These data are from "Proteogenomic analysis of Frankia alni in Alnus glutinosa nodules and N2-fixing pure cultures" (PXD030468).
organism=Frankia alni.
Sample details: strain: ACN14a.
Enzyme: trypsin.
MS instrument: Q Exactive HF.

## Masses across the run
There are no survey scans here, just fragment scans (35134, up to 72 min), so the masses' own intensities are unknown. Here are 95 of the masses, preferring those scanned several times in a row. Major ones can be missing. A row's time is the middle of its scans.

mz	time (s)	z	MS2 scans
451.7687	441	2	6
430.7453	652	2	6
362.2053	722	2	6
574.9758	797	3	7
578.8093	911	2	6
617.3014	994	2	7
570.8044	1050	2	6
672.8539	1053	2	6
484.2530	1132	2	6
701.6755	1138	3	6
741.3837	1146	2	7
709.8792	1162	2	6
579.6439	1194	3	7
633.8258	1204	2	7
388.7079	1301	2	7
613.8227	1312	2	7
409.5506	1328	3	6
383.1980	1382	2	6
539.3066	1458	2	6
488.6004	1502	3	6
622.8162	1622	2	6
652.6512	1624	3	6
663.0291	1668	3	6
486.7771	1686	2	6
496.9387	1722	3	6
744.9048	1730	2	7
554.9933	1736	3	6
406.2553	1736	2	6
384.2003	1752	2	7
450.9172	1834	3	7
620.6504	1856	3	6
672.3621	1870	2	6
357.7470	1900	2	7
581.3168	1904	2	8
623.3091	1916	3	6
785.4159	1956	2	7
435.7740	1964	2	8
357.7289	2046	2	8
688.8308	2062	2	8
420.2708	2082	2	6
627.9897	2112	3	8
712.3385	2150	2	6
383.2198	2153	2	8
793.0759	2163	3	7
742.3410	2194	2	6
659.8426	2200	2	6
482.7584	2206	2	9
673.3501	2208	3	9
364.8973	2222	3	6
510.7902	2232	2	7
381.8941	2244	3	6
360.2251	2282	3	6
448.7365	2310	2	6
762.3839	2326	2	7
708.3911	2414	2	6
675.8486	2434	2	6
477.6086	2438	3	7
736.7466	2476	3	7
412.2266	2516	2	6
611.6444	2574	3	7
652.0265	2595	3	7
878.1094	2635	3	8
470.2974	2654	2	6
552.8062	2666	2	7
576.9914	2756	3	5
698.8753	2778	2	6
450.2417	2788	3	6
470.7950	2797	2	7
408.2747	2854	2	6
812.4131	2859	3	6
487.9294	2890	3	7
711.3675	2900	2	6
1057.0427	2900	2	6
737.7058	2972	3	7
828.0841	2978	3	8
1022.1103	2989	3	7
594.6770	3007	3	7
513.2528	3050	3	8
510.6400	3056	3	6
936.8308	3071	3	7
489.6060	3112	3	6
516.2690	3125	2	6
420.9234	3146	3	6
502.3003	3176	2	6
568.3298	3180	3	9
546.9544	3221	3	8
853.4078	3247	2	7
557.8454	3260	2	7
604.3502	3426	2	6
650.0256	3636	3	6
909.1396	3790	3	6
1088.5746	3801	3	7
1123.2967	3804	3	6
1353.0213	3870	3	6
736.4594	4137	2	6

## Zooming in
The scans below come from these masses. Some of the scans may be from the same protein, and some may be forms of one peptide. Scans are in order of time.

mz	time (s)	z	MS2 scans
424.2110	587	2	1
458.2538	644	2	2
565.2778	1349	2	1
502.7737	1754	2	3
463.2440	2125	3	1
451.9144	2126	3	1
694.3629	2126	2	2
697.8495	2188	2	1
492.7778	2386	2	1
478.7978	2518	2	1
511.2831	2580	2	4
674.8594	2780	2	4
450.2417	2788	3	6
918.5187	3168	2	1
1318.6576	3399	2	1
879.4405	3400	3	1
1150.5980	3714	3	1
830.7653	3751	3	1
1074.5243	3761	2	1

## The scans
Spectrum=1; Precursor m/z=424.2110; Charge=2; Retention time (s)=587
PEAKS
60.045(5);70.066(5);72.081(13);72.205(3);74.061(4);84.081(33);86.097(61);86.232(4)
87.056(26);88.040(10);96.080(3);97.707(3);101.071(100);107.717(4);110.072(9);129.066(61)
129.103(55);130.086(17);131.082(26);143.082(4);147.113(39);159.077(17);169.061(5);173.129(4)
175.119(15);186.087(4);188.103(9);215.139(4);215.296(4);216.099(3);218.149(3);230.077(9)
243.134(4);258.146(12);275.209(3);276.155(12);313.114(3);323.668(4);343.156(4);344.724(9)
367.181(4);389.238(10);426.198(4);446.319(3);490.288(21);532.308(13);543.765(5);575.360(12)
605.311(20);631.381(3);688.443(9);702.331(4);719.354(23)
Best match: GANDTLEK
Posterior probability: 95%
Matched peaks: 74.06 imm. T | 84.08 imm. K-NH3 | 86.10 imm. L/I | 87.06 imm. N | 88.04 imm. D | 101.07 a2 | 129.07 b2 | 129.10 y1-H2O | 130.09 y1-NH3 | 147.11 y1 | 186.09 internal AN | 215.14 internal TL | 230.08 internal ND | 243.13 internal LE | 258.15 y2-H2O | 276.16 y2 | 389.24 y3 | 490.29 y4 | 605.31 y5 | 702.33 y6-NH3 | 719.35 y6

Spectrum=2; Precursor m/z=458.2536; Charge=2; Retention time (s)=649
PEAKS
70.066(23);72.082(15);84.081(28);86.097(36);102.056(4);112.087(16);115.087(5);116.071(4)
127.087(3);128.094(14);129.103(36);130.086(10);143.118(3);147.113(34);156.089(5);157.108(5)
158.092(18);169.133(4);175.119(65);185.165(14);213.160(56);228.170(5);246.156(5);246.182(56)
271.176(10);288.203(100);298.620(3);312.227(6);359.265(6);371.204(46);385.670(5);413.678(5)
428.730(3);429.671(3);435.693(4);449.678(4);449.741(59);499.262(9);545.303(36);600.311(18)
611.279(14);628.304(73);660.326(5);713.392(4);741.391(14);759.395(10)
Best match: RVDQELR
Posterior probability: 99%
Matched peaks: 72.08 imm. V | 86.10 imm. L/I | 102.06 imm. E | 112.09 imm. R-NH3 | 157.11 y1-H2O | 158.09 y1-NH3 | 175.12 y1 | 271.18 y2-NH3 | 288.20 y2 | 371.20 b3 | 449.74 parent-NH3²⁺ | 499.26 b4 | 545.30 y4 | 600.31 a5 | 611.28 b5-NH3 | 628.30 b5 | 660.33 y5 | 713.39 a6 | 741.39 b6 | 759.40 y6

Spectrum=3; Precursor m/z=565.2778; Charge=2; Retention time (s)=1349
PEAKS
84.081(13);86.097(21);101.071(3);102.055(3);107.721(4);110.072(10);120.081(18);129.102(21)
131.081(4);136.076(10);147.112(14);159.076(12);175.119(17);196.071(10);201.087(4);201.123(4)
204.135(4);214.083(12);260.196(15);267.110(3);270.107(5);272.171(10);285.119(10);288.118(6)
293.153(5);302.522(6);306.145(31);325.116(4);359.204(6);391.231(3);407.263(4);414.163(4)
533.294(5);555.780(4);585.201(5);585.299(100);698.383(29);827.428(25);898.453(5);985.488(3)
Best match: GSSAELPESPR
Posterior probability: 99%
Matched peaks: 86.10 imm. L/I | 102.06 imm. E | 131.08 internal SA-CO | 159.08 internal SA | 175.12 y1 | 201.09 internal AE | 214.08 b3-H2O | 270.11 internal SAE-H2O | 272.17 y2 | 285.12 b4-H2O | 288.12 internal SAE | 293.15 y5²⁺ | 359.20 y3 | 414.16 b5-H2O | 585.30 y5 | 698.38 y6 | 827.43 y7 | 898.45 y8 | 985.49 y9

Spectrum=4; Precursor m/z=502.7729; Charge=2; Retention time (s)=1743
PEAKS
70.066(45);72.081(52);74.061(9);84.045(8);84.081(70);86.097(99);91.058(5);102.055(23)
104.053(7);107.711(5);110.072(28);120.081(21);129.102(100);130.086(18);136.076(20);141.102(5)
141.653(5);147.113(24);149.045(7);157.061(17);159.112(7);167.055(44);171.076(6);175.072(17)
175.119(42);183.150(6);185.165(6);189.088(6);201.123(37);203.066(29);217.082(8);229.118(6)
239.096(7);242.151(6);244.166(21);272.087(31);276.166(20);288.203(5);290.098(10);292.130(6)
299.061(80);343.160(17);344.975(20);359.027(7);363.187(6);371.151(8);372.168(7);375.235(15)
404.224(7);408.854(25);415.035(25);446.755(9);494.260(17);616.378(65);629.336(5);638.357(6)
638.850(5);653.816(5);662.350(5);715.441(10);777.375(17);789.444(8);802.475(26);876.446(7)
Best match: no reliable match

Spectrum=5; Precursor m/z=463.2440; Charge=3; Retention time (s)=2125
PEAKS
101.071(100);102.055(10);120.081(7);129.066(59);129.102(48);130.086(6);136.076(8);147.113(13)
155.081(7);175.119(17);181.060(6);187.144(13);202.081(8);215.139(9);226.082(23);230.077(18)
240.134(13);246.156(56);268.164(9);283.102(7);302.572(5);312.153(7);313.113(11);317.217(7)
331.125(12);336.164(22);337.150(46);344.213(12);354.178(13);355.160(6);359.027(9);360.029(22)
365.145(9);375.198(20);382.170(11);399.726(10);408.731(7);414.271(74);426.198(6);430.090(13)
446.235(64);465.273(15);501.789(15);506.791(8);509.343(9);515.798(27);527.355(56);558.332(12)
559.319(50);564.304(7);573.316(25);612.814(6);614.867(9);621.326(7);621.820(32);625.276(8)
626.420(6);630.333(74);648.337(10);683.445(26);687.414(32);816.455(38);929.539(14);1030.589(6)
Relative to scan 1, the neutral mass is about 540.30 Da heavier. Shared peaks include that scan's b2. Moved by the same mass: scan 1's y1 to 687.41 (y6 here), y2 to 816.46 (y7 here), y3 to 929.54 (y8 here), y4 to 1030.59 (y9 here).
Best match: GANDTLEKIAEAR
Posterior probability: 99%
Matched peaks: 101.07 a2 | 102.06 imm. E | 129.07 b2 | 175.12 y1 | 187.14 internal TL-CO | 202.08 internal ND-CO | 215.14 internal TL | 226.08 b3-NH3 | 230.08 internal ND | 246.16 y2 | 313.11 internal NDT-H2O | 331.13 internal NDT | 344.21 y6²⁺ | 375.20 y3 | 399.73 y7-H2O²⁺ | 408.73 y7²⁺ | 446.24 y4 | 465.27 y8²⁺ | 506.79 y9-H2O²⁺ | 515.80 y9²⁺ | 559.32 y5 | 564.30 y10-H2O²⁺ | 573.32 y10²⁺ | 621.33 y11-H2O²⁺ | 621.82 y11-NH3²⁺ | 630.33 y11²⁺ | 687.41 y6 | 816.46 y7 | 929.54 y8 | 1030.59 y9

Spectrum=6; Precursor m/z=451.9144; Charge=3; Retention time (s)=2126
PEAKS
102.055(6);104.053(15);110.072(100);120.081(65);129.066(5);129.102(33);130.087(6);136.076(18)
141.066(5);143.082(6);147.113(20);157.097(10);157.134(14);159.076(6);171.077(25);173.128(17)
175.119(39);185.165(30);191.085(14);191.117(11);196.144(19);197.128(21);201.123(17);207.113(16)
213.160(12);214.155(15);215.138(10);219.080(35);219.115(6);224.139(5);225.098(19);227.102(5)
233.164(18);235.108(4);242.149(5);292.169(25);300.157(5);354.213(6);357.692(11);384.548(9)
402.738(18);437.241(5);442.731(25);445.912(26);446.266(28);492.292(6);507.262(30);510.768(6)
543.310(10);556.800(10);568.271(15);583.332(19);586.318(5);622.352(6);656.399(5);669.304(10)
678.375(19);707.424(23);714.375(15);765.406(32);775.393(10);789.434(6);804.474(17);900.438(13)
Best match: QLVLGEMHGTIR
Posterior probability: 99%
Matched peaks: 102.06 imm. E | 104.05 imm. M | 110.07 imm. H | 175.12 y1 | 214.16 a2 | 224.14 b2-H2O | 242.15 b2 | 292.17 y5²⁺ | 300.16 internal LGE | 357.69 y6²⁺ | 445.91 parent-H2O³⁺ | 446.27 y4 | 507.26 y9²⁺ | 556.80 y10²⁺ | 583.33 y5 | 622.35 b6-H2O | 714.38 y6 | 900.44 y8

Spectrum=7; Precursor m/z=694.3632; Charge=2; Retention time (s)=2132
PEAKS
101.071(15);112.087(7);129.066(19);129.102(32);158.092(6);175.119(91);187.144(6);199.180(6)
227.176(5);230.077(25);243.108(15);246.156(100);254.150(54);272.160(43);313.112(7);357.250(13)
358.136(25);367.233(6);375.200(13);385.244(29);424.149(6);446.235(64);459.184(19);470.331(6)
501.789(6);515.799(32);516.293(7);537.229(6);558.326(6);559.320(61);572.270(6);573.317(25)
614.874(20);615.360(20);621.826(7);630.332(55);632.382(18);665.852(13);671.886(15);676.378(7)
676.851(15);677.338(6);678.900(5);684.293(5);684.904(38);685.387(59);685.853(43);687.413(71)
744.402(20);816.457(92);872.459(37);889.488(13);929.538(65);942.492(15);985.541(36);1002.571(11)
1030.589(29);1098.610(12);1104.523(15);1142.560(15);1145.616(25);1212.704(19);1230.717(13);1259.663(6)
Same neutral mass as scan 5, in a different charge state and at about the same time. Recurring here: that scan's y5, y6, y7, y8, y9, y9²⁺, y10²⁺ and y11²⁺.
Best match: GANDTLEKIAEAR
Posterior probability: 99%
Matched peaks: 101.07 a2 | 112.09 imm. R-NH3 | 129.07 b2 | 158.09 y1-NH3 | 175.12 y1 | 230.08 internal ND | 243.11 b3 | 246.16 y2 | 358.14 b4 | 375.20 y3 | 446.24 y4 | 459.18 b5 | 515.80 y9²⁺ | 559.32 y5 | 572.27 b6 | 573.32 y10²⁺ | 621.83 y11-NH3²⁺ | 630.33 y11²⁺ | 665.85 y12²⁺ | 685.85 parent-NH3²⁺ | 687.41 y6 | 816.46 y7 | 929.54 y8 | 942.49 b9 | 1030.59 y9 | 1142.56 b11 | 1145.62 y10 | 1259.66 y11

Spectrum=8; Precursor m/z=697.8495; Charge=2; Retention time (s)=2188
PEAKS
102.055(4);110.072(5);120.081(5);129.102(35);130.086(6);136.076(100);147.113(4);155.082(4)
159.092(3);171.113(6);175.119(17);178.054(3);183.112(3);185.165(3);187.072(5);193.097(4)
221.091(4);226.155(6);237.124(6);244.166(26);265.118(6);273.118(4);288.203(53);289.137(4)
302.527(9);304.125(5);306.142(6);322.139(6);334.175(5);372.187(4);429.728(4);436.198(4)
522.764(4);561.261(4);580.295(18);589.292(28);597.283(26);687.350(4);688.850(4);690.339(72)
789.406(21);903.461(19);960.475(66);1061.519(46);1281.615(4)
Best match: LGYTGNVTGEDLR
Posterior probability: 99%
Matched peaks: 102.06 imm. E | 136.08 imm. Y | 171.11 b2 | 175.12 y1 | 187.07 internal GE | 193.10 internal GY-CO | 221.09 internal GY | 237.12 internal YT-CO | 265.12 internal YT | 273.12 internal TGN | 288.20 y2 | 322.14 internal GYT | 334.18 b3 | 372.19 internal TGNV | 589.29 y5 | 687.35 b7-H2O | 688.85 parent-H2O²⁺ | 690.34 y6 | 789.41 y7 | 903.46 y8 | 960.48 y9 | 1061.52 y10 | 1281.62 y12

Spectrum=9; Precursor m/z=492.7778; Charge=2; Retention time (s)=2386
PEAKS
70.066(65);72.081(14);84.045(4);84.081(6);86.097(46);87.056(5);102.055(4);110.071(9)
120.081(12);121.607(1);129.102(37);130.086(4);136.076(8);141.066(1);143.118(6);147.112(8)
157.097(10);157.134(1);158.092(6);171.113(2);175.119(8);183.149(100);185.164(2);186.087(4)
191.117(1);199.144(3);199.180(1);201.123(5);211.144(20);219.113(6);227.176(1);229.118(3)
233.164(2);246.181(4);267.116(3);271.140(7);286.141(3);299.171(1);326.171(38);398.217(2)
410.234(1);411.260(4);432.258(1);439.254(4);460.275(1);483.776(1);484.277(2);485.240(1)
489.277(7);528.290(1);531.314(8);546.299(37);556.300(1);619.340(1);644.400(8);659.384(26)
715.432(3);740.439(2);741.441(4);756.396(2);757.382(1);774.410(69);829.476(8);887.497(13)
Best match: PIDLGGSLGR
Posterior probability: 90%
Matched peaks: 70.07 imm. P | 86.10 imm. L/I | 143.12 internal LG-CO | 158.09 y1-NH3 | 171.11 internal LG | 175.12 y1 | 183.15 a2 | 201.12 internal SL | 211.14 b2 | 229.12 internal ID | 286.14 internal DLG | 326.17 b3 | 411.26 a4 | 432.26 y4 | 439.25 b4 | 483.78 parent-H2O²⁺ | 489.28 y5 | 528.29 y6-H2O | 546.30 y6 | 659.38 y7 | 756.40 y8-H2O | 757.38 y8-NH3 | 774.41 y8 | 887.50 y9
Probably mixed in: GVNALADVVK [z=2] - 147.11 y1 | 157.10 b2 | 246.18 y2 | 271.14 b3 | 460.28 y4 | 531.31 y5 | 644.40 y6 | 715.43 y7 | 829.48 y8

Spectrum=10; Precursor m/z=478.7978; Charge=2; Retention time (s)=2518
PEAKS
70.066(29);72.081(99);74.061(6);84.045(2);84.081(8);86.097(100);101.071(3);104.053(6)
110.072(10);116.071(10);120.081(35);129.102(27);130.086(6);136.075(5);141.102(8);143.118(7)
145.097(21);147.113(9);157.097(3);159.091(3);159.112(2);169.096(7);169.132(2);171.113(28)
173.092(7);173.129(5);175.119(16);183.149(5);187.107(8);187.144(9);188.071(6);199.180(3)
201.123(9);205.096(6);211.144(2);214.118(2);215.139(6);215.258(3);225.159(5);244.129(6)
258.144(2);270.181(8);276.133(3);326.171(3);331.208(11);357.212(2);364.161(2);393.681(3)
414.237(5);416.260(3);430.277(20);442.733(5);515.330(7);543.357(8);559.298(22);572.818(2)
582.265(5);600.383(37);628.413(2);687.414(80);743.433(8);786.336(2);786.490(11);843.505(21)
Best match: LGVSGIVGVR
Posterior probability: 99%
Matched peaks: 72.08 imm. V | 86.10 imm. L/I | 129.10 internal GV-CO | 143.12 a2 | 157.10 internal GV | 159.11 internal VS-CO | 169.10 internal VS-H2O | 171.11 b2 | 175.12 y1 | 187.11 internal VS | 244.13 internal GVS | 258.14 internal SGI | 270.18 b3 | 331.21 y3 | 357.21 b4 | 414.24 b5 | 430.28 y4 | 543.36 y5 | 600.38 y6 | 687.41 y7 | 786.49 y8 | 843.51 y9

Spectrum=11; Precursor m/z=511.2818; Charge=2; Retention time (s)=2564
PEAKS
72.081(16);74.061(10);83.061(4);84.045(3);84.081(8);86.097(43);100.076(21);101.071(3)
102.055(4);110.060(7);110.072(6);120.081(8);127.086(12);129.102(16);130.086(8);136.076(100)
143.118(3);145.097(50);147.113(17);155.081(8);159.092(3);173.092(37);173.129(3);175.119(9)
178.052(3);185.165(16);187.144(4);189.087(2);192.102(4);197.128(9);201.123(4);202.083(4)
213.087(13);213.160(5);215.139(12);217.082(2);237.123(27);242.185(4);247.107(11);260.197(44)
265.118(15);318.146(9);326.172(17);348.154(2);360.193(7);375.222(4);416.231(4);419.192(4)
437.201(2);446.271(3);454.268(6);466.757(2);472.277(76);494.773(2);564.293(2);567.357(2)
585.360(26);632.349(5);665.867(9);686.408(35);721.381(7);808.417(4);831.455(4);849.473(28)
Best match: ATYTLPDLK
Posterior probability: 99%
Matched peaks: 74.06 imm. T | 84.08 imm. K-NH3 | 86.10 imm. L/I | 129.10 y1-H2O | 130.09 y1-NH3 | 136.08 imm. Y | 145.10 a2 | 147.11 y1 | 155.08 b2-H2O | 173.09 b2 | 187.14 internal TL-CO | 197.13 internal TL-H2O | 213.09 internal PD | 215.14 internal TL | 237.12 internal TY-CO | 242.19 y2-H2O | 247.11 internal TY-H2O | 260.20 y2 | 265.12 internal TY | 318.15 b3-H2O | 326.17 internal LPD | 375.22 y3 | 416.23 y7-H2O²⁺ | 419.19 b4-H2O | 437.20 b4 | 454.27 y4-H2O | 466.76 y8-H2O²⁺ | 472.28 y4 | 585.36 y5 | 686.41 y6 | 831.46 y7-H2O | 849.47 y7

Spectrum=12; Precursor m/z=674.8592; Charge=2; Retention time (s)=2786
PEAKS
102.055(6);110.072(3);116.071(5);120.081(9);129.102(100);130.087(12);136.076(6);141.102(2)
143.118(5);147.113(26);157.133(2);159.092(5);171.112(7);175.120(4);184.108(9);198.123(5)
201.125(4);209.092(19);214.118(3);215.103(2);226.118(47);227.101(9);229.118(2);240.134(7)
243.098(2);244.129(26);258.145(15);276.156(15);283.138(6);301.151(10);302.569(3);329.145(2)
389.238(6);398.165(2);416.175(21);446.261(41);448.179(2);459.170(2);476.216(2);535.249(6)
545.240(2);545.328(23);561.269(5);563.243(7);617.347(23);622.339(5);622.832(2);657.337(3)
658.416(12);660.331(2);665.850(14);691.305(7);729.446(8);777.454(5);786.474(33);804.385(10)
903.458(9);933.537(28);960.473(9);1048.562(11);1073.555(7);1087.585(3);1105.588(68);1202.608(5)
Best match: DKGDFGAIVGLEK
Posterior probability: 99%
Matched peaks: 102.06 imm. E | 120.08 imm. F | 129.10 y1-H2O | 130.09 y1-NH3 | 143.12 internal GL-CO | 147.11 y1 | 171.11 internal GL | 226.12 b2-H2O | 227.10 b2-NH3 | 244.13 b2 | 258.15 y2-H2O | 276.16 y2 | 283.14 b3-H2O | 301.15 b3 | 389.24 y3 | 398.17 b4-H2O | 416.18 b4 | 446.26 y4 | 535.25 a5 | 545.24 b5-H2O | 545.33 y5 | 563.24 b5 | 617.35 y12²⁺ | 658.42 y6 | 665.85 parent-H2O²⁺ | 691.31 b7 | 729.45 y7 | 786.47 y8 | 804.39 b8 | 903.46 b9 | 933.54 y9 | 960.47 b10 | 1048.56 y10 | 1073.56 b11 | 1087.59 y11-H2O | 1105.59 y11 | 1202.61 b12

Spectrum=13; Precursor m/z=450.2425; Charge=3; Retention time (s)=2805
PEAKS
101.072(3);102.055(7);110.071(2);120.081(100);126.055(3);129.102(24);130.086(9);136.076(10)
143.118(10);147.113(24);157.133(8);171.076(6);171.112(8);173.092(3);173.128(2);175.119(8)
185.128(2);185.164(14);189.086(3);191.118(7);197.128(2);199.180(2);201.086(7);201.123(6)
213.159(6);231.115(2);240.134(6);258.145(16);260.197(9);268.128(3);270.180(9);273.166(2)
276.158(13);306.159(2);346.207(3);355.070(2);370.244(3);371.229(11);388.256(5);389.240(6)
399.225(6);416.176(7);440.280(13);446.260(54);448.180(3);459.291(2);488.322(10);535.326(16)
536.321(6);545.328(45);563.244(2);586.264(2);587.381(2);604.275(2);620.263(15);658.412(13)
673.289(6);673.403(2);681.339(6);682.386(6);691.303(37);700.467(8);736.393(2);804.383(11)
The same neutral mass as scan 12, at another charge and at about the same time. Recurring here: that scan's b7, b8, y1, y2, y3, y4, y5 and y6.
Best match: DKGDFGAIVGLEK
Posterior probability: 99%
Matched peaks: 102.06 imm. E | 120.08 imm. F | 129.10 y1-H2O | 130.09 y1-NH3 | 143.12 internal GL-CO | 147.11 y1 | 157.13 internal AI-CO | 171.11 internal GL | 185.13 internal AI | 185.16 internal IV-CO | 213.16 internal IV | 258.15 y2-H2O | 270.18 internal IVG | 273.17 y5²⁺ | 276.16 y2 | 371.23 y3-H2O | 389.24 y3 | 399.23 internal VGLE | 416.18 b4 | 446.26 y4 | 545.33 y5 | 563.24 b5 | 620.26 b6 | 658.41 y6 | 673.29 b7-H2O | 691.30 b7 | 804.38 b8

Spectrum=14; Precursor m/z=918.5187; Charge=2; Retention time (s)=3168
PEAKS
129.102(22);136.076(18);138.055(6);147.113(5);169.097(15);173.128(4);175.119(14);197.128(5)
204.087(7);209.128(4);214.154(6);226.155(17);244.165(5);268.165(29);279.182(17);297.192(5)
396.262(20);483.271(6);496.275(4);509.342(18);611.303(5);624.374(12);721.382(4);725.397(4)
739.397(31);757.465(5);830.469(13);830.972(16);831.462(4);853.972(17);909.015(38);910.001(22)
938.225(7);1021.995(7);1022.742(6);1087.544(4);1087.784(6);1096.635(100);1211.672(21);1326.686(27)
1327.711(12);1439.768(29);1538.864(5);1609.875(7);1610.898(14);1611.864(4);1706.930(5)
Best match: unassigned

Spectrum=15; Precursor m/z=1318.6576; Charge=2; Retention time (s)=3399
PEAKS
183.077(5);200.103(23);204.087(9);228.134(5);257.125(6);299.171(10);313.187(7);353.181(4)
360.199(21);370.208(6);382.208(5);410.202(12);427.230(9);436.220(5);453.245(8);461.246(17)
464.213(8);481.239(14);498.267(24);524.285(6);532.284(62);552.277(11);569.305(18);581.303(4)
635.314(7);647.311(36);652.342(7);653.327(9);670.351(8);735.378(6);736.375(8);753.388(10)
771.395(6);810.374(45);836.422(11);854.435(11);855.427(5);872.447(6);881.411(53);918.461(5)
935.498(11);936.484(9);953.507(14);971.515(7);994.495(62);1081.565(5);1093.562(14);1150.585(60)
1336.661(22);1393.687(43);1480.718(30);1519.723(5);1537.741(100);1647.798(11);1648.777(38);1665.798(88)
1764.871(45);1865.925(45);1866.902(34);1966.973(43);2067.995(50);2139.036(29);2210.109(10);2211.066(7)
Best match: AQLNAATTTVQGSGWGVLAYDATGQR
Posterior probability: 99%
Matched peaks: 183.08 b2-NH3 | 200.10 b2 | 228.13 internal LN | 257.13 internal NAA | 299.17 internal LNA | 313.19 b3 | 360.20 y3 | 370.21 internal LNAA | 410.20 b4-NH3 | 427.23 b4 | 461.25 y4 | 481.24 b5-NH3 | 498.27 b5 | 532.28 y5 | 552.28 b6-NH3 | 569.31 b6 | 647.31 y6 | 652.34 b7-H2O | 653.33 b7-NH3 | 670.35 b7 | 753.39 b8-H2O | 771.40 b8 | 810.37 y7 | 854.44 b9-H2O | 855.43 b9-NH3 | 872.45 b9 | 881.41 y8 | 953.51 b10-H2O | 971.52 b10 | 994.50 y9 | 1081.57 b11-H2O | 1093.56 y10 | 1150.59 y11 | 1336.66 y12 | 1393.69 y13 | 1480.72 y14 | 1519.72 y15-H2O | 1537.74 y15 | 1647.80 y16-H2O | 1648.78 y16-NH3 | 1665.80 y16 | 1764.87 y17 | 1865.93 y18 | 1966.97 y19 | 2068.00 y20 | 2139.04 y21

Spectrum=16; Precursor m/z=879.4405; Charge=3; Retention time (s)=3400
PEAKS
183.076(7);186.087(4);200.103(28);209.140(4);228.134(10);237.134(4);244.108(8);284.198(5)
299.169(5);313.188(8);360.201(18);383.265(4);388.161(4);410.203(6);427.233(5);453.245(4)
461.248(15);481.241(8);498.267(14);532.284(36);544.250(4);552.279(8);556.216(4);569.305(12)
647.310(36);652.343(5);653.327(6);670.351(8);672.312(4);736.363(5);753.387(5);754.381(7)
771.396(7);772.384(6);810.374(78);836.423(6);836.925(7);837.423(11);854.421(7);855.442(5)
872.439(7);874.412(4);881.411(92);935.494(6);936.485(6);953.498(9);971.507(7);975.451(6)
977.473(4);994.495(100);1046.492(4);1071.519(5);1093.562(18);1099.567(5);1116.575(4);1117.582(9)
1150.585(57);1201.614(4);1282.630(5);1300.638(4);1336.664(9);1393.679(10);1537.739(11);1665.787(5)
The same neutral mass as scan 15, in a different charge state and at about the same time. The peaks in common include that scan's y8, y9, y10, y11, y12, y13, y15 and y16.
Best match: AQLNAATTTVQGSGWGVLAYDATGQR
Posterior probability: 99%
Matched peaks: 183.08 b2-NH3 | 186.09 internal NA | 200.10 b2 | 228.13 internal LN | 244.11 internal GW | 284.20 internal VLA | 299.17 internal LNA | 313.19 b3 | 360.20 y3 | 388.16 internal GSGW | 410.20 b4-NH3 | 427.23 b4 | 461.25 y4 | 481.24 b5-NH3 | 498.27 b5 | 532.28 y5 | 552.28 b6-NH3 | 569.31 b6 | 647.31 y6 | 652.34 b7-H2O | 653.33 b7-NH3 | 670.35 b7 | 753.39 b8-H2O | 771.40 b8 | 810.37 y7 | 872.44 b9 | 881.41 y8 | 953.50 b10-H2O | 971.51 b10 | 977.47 y9-NH3 | 994.50 y9 | 1093.56 y10 | 1099.57 b11 | 1150.59 y11 | 1282.63 b14-H2O | 1300.64 b14 | 1336.66 y12 | 1393.68 y13 | 1537.74 y15 | 1665.79 y16

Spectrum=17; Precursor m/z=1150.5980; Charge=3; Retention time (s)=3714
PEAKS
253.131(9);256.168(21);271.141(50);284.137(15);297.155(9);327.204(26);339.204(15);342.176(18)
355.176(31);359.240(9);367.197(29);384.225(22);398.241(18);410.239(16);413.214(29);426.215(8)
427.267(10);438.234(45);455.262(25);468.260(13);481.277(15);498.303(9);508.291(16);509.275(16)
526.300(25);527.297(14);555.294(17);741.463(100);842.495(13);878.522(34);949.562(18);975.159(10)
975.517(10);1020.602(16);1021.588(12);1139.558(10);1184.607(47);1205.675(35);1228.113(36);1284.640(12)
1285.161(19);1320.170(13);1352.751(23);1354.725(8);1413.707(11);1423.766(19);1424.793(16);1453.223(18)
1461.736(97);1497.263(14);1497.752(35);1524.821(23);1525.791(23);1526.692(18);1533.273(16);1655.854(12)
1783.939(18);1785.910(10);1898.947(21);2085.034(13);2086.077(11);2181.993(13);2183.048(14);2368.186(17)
Best match: QAALAAPWALSPWSVDQMTAFGQAAHPLTAALR selected as M+2
Posterior probability: 99%
Matched peaks: 253.13 b3-H2O | 256.17 internal AAL | 271.14 b3 | 284.14 internal PW | 327.20 internal AALA | 355.18 internal APW | 359.24 y3 | 367.20 b4-NH3 | 384.23 b4 | 426.22 internal AAPW | 427.27 a5 | 438.23 b5-NH3 | 455.26 b5 | 468.26 internal PWAL | 498.30 a6 | 508.29 b6-H2O | 509.28 b6-NH3 | 526.30 b6 | 555.29 internal PWALS | 741.46 y7 | 878.52 y8 | 949.56 y9 | 1020.60 y10 | 1184.61 y22²⁺ | 1205.68 y12 | 1228.11 y23²⁺ | 1284.64 y24²⁺ | 1320.17 y25²⁺ | 1352.75 y13 | 1423.77 y14 | 1453.22 y27-NH3²⁺ | 1461.74 y27²⁺ | 1497.26 y28²⁺ | 1497.75 y28²⁺ iso1 | 1524.82 y15 | 1655.85 y16 | 1783.94 y17 | 1898.95 y18 | 2085.03 y20 | 2368.19 y22

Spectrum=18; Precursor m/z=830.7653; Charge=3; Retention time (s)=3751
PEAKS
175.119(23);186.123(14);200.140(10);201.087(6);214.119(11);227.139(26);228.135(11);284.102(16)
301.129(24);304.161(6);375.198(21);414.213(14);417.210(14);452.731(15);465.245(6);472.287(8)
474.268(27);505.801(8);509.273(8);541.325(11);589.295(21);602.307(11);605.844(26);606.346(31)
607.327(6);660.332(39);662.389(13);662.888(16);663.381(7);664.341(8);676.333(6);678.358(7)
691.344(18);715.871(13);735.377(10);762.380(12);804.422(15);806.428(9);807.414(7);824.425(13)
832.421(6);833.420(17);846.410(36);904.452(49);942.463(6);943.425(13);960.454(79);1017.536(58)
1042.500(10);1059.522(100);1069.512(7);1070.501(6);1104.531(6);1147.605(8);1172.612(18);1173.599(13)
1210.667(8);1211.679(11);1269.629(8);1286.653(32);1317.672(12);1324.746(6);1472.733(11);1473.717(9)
Best match: NVKADYAAALWNIVNWADVAER selected as M+1
Posterior probability: 90%
Matched peaks: 175.12 y1 | 186.12 a2 | 200.14 internal KA | 201.09 internal AE | 214.12 b2 | 228.14 internal NI | 301.13 internal WN | 304.16 y2 | 375.20 y3 | 414.21 internal LWN | 417.21 b8²⁺ | 452.73 b9²⁺ | 474.27 y4 | 509.27 b10²⁺ | 589.30 y5 | 602.31 b11²⁺ | 660.33 y6 | 691.34 b6 | 715.87 b13²⁺ | 762.38 b7 | 824.43 parent-H2O³⁺ | 833.42 b8 | 846.41 y7 | 904.45 b9 | 943.43 y8-NH3 | 960.45 y8 | 1017.54 b10 | 1042.50 y9-NH3 | 1059.52 y9 | 1172.61 y10 | 1269.63 y11-NH3 | 1286.65 y11 | 1317.67 b12 | 1472.73 y12

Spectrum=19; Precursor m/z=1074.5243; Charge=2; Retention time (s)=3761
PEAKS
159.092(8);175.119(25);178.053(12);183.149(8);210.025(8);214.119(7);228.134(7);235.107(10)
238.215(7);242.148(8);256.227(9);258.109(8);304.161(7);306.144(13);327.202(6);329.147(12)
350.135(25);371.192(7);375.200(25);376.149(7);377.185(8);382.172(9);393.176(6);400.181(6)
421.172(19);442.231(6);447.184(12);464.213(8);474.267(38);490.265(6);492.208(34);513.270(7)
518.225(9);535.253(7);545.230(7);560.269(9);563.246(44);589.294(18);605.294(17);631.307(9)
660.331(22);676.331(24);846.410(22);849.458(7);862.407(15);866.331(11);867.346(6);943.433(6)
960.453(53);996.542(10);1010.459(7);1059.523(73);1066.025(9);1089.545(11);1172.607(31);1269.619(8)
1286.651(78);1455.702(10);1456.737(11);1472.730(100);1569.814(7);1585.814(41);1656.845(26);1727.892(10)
Best match: ADYAAALWNIVNWADVAER
Posterior probability: 99%
Matched peaks: 159.09 imm. W | 175.12 y1 | 214.12 internal VN | 228.13 internal NI | 235.11 internal YA | 304.16 y2 | 306.14 internal YAA | 327.20 internal NIV | 350.14 b3 | 375.20 y3 | 377.19 internal YAAA | 393.18 a4 | 421.17 b4 | 464.21 a5 | 474.27 y4 | 492.21 b5 | 535.25 a6 | 545.23 b6-H2O | 563.25 b6 | 589.29 y5 | 660.33 y6 | 676.33 b7 | 846.41 y7 | 862.41 b8 | 943.43 y8-NH3 | 960.45 y8 | 1059.52 y9 | 1066.03 parent-NH3²⁺ | 1089.55 b10 | 1172.61 y10 | 1269.62 y11-NH3 | 1286.65 y11 | 1455.70 y12-NH3 | 1472.73 y12 | 1585.81 y13 | 1656.85 y14 | 1727.89 y15

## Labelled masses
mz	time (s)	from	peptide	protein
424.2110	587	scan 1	GANDTLEK	sodF
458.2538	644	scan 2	RVDQELR	idi
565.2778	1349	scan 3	GSSAELPESPR	histidine kinase (Q0RD49)
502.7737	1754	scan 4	unlabelled	-
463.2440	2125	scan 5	GANDTLEKIAEAR	sodF
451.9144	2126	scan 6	QLVLGEMHGTIR	histidine kinase (Q0RD49)
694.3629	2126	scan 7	GANDTLEKIAEAR	sodF
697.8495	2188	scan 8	LGYTGNVTGEDLR	histidine kinase (Q0RD49)
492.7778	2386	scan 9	PIDLGGSLGR	-
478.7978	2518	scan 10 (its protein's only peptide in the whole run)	LGVSGIVGVR	purS (rests on one peptide)
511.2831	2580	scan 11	ATYTLPDLK	sodF
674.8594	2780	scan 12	DKGDFGAIVGLEK	sodF
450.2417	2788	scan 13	DKGDFGAIVGLEK	sodF
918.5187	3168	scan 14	unlabelled	-
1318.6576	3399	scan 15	AQLNAATTTVQGSGWGVLAYDATGQR	sodF
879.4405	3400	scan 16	AQLNAATTTVQGSGWGVLAYDATGQR	sodF
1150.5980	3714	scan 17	QAALAAPWALSPWSVDQMTAFGQAAHPLTAALR selected as M+2	idi
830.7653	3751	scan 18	NVKADYAAALWNIVNWADVAER selected as M+1	sodF
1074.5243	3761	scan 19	ADYAAALWNIVNWADVAER	sodF

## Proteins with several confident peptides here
- Scans 1, 5, 7, 11, 12, 13, 15, 16, 18 and 19: 7 peptides of Superoxide dismutase (sodF, Q0RHP6). These scans cover residues 17-25, 54-79, 126-151 and 187-208 of its 218 residues.
- Scans 2 and 17: 2 peptides of Isopentenyl-diphosphate Delta-isomerase (idi, Q0RBQ7). These scans cover residues 93-99 and 159-191 of its 194 residues.
- Scans 3, 6 and 8: 3 peptides of histidine kinase (FRAAL6000, Q0RD49). These scans cover residues 165-175, 203-215 and 455-466 of its 486 residues.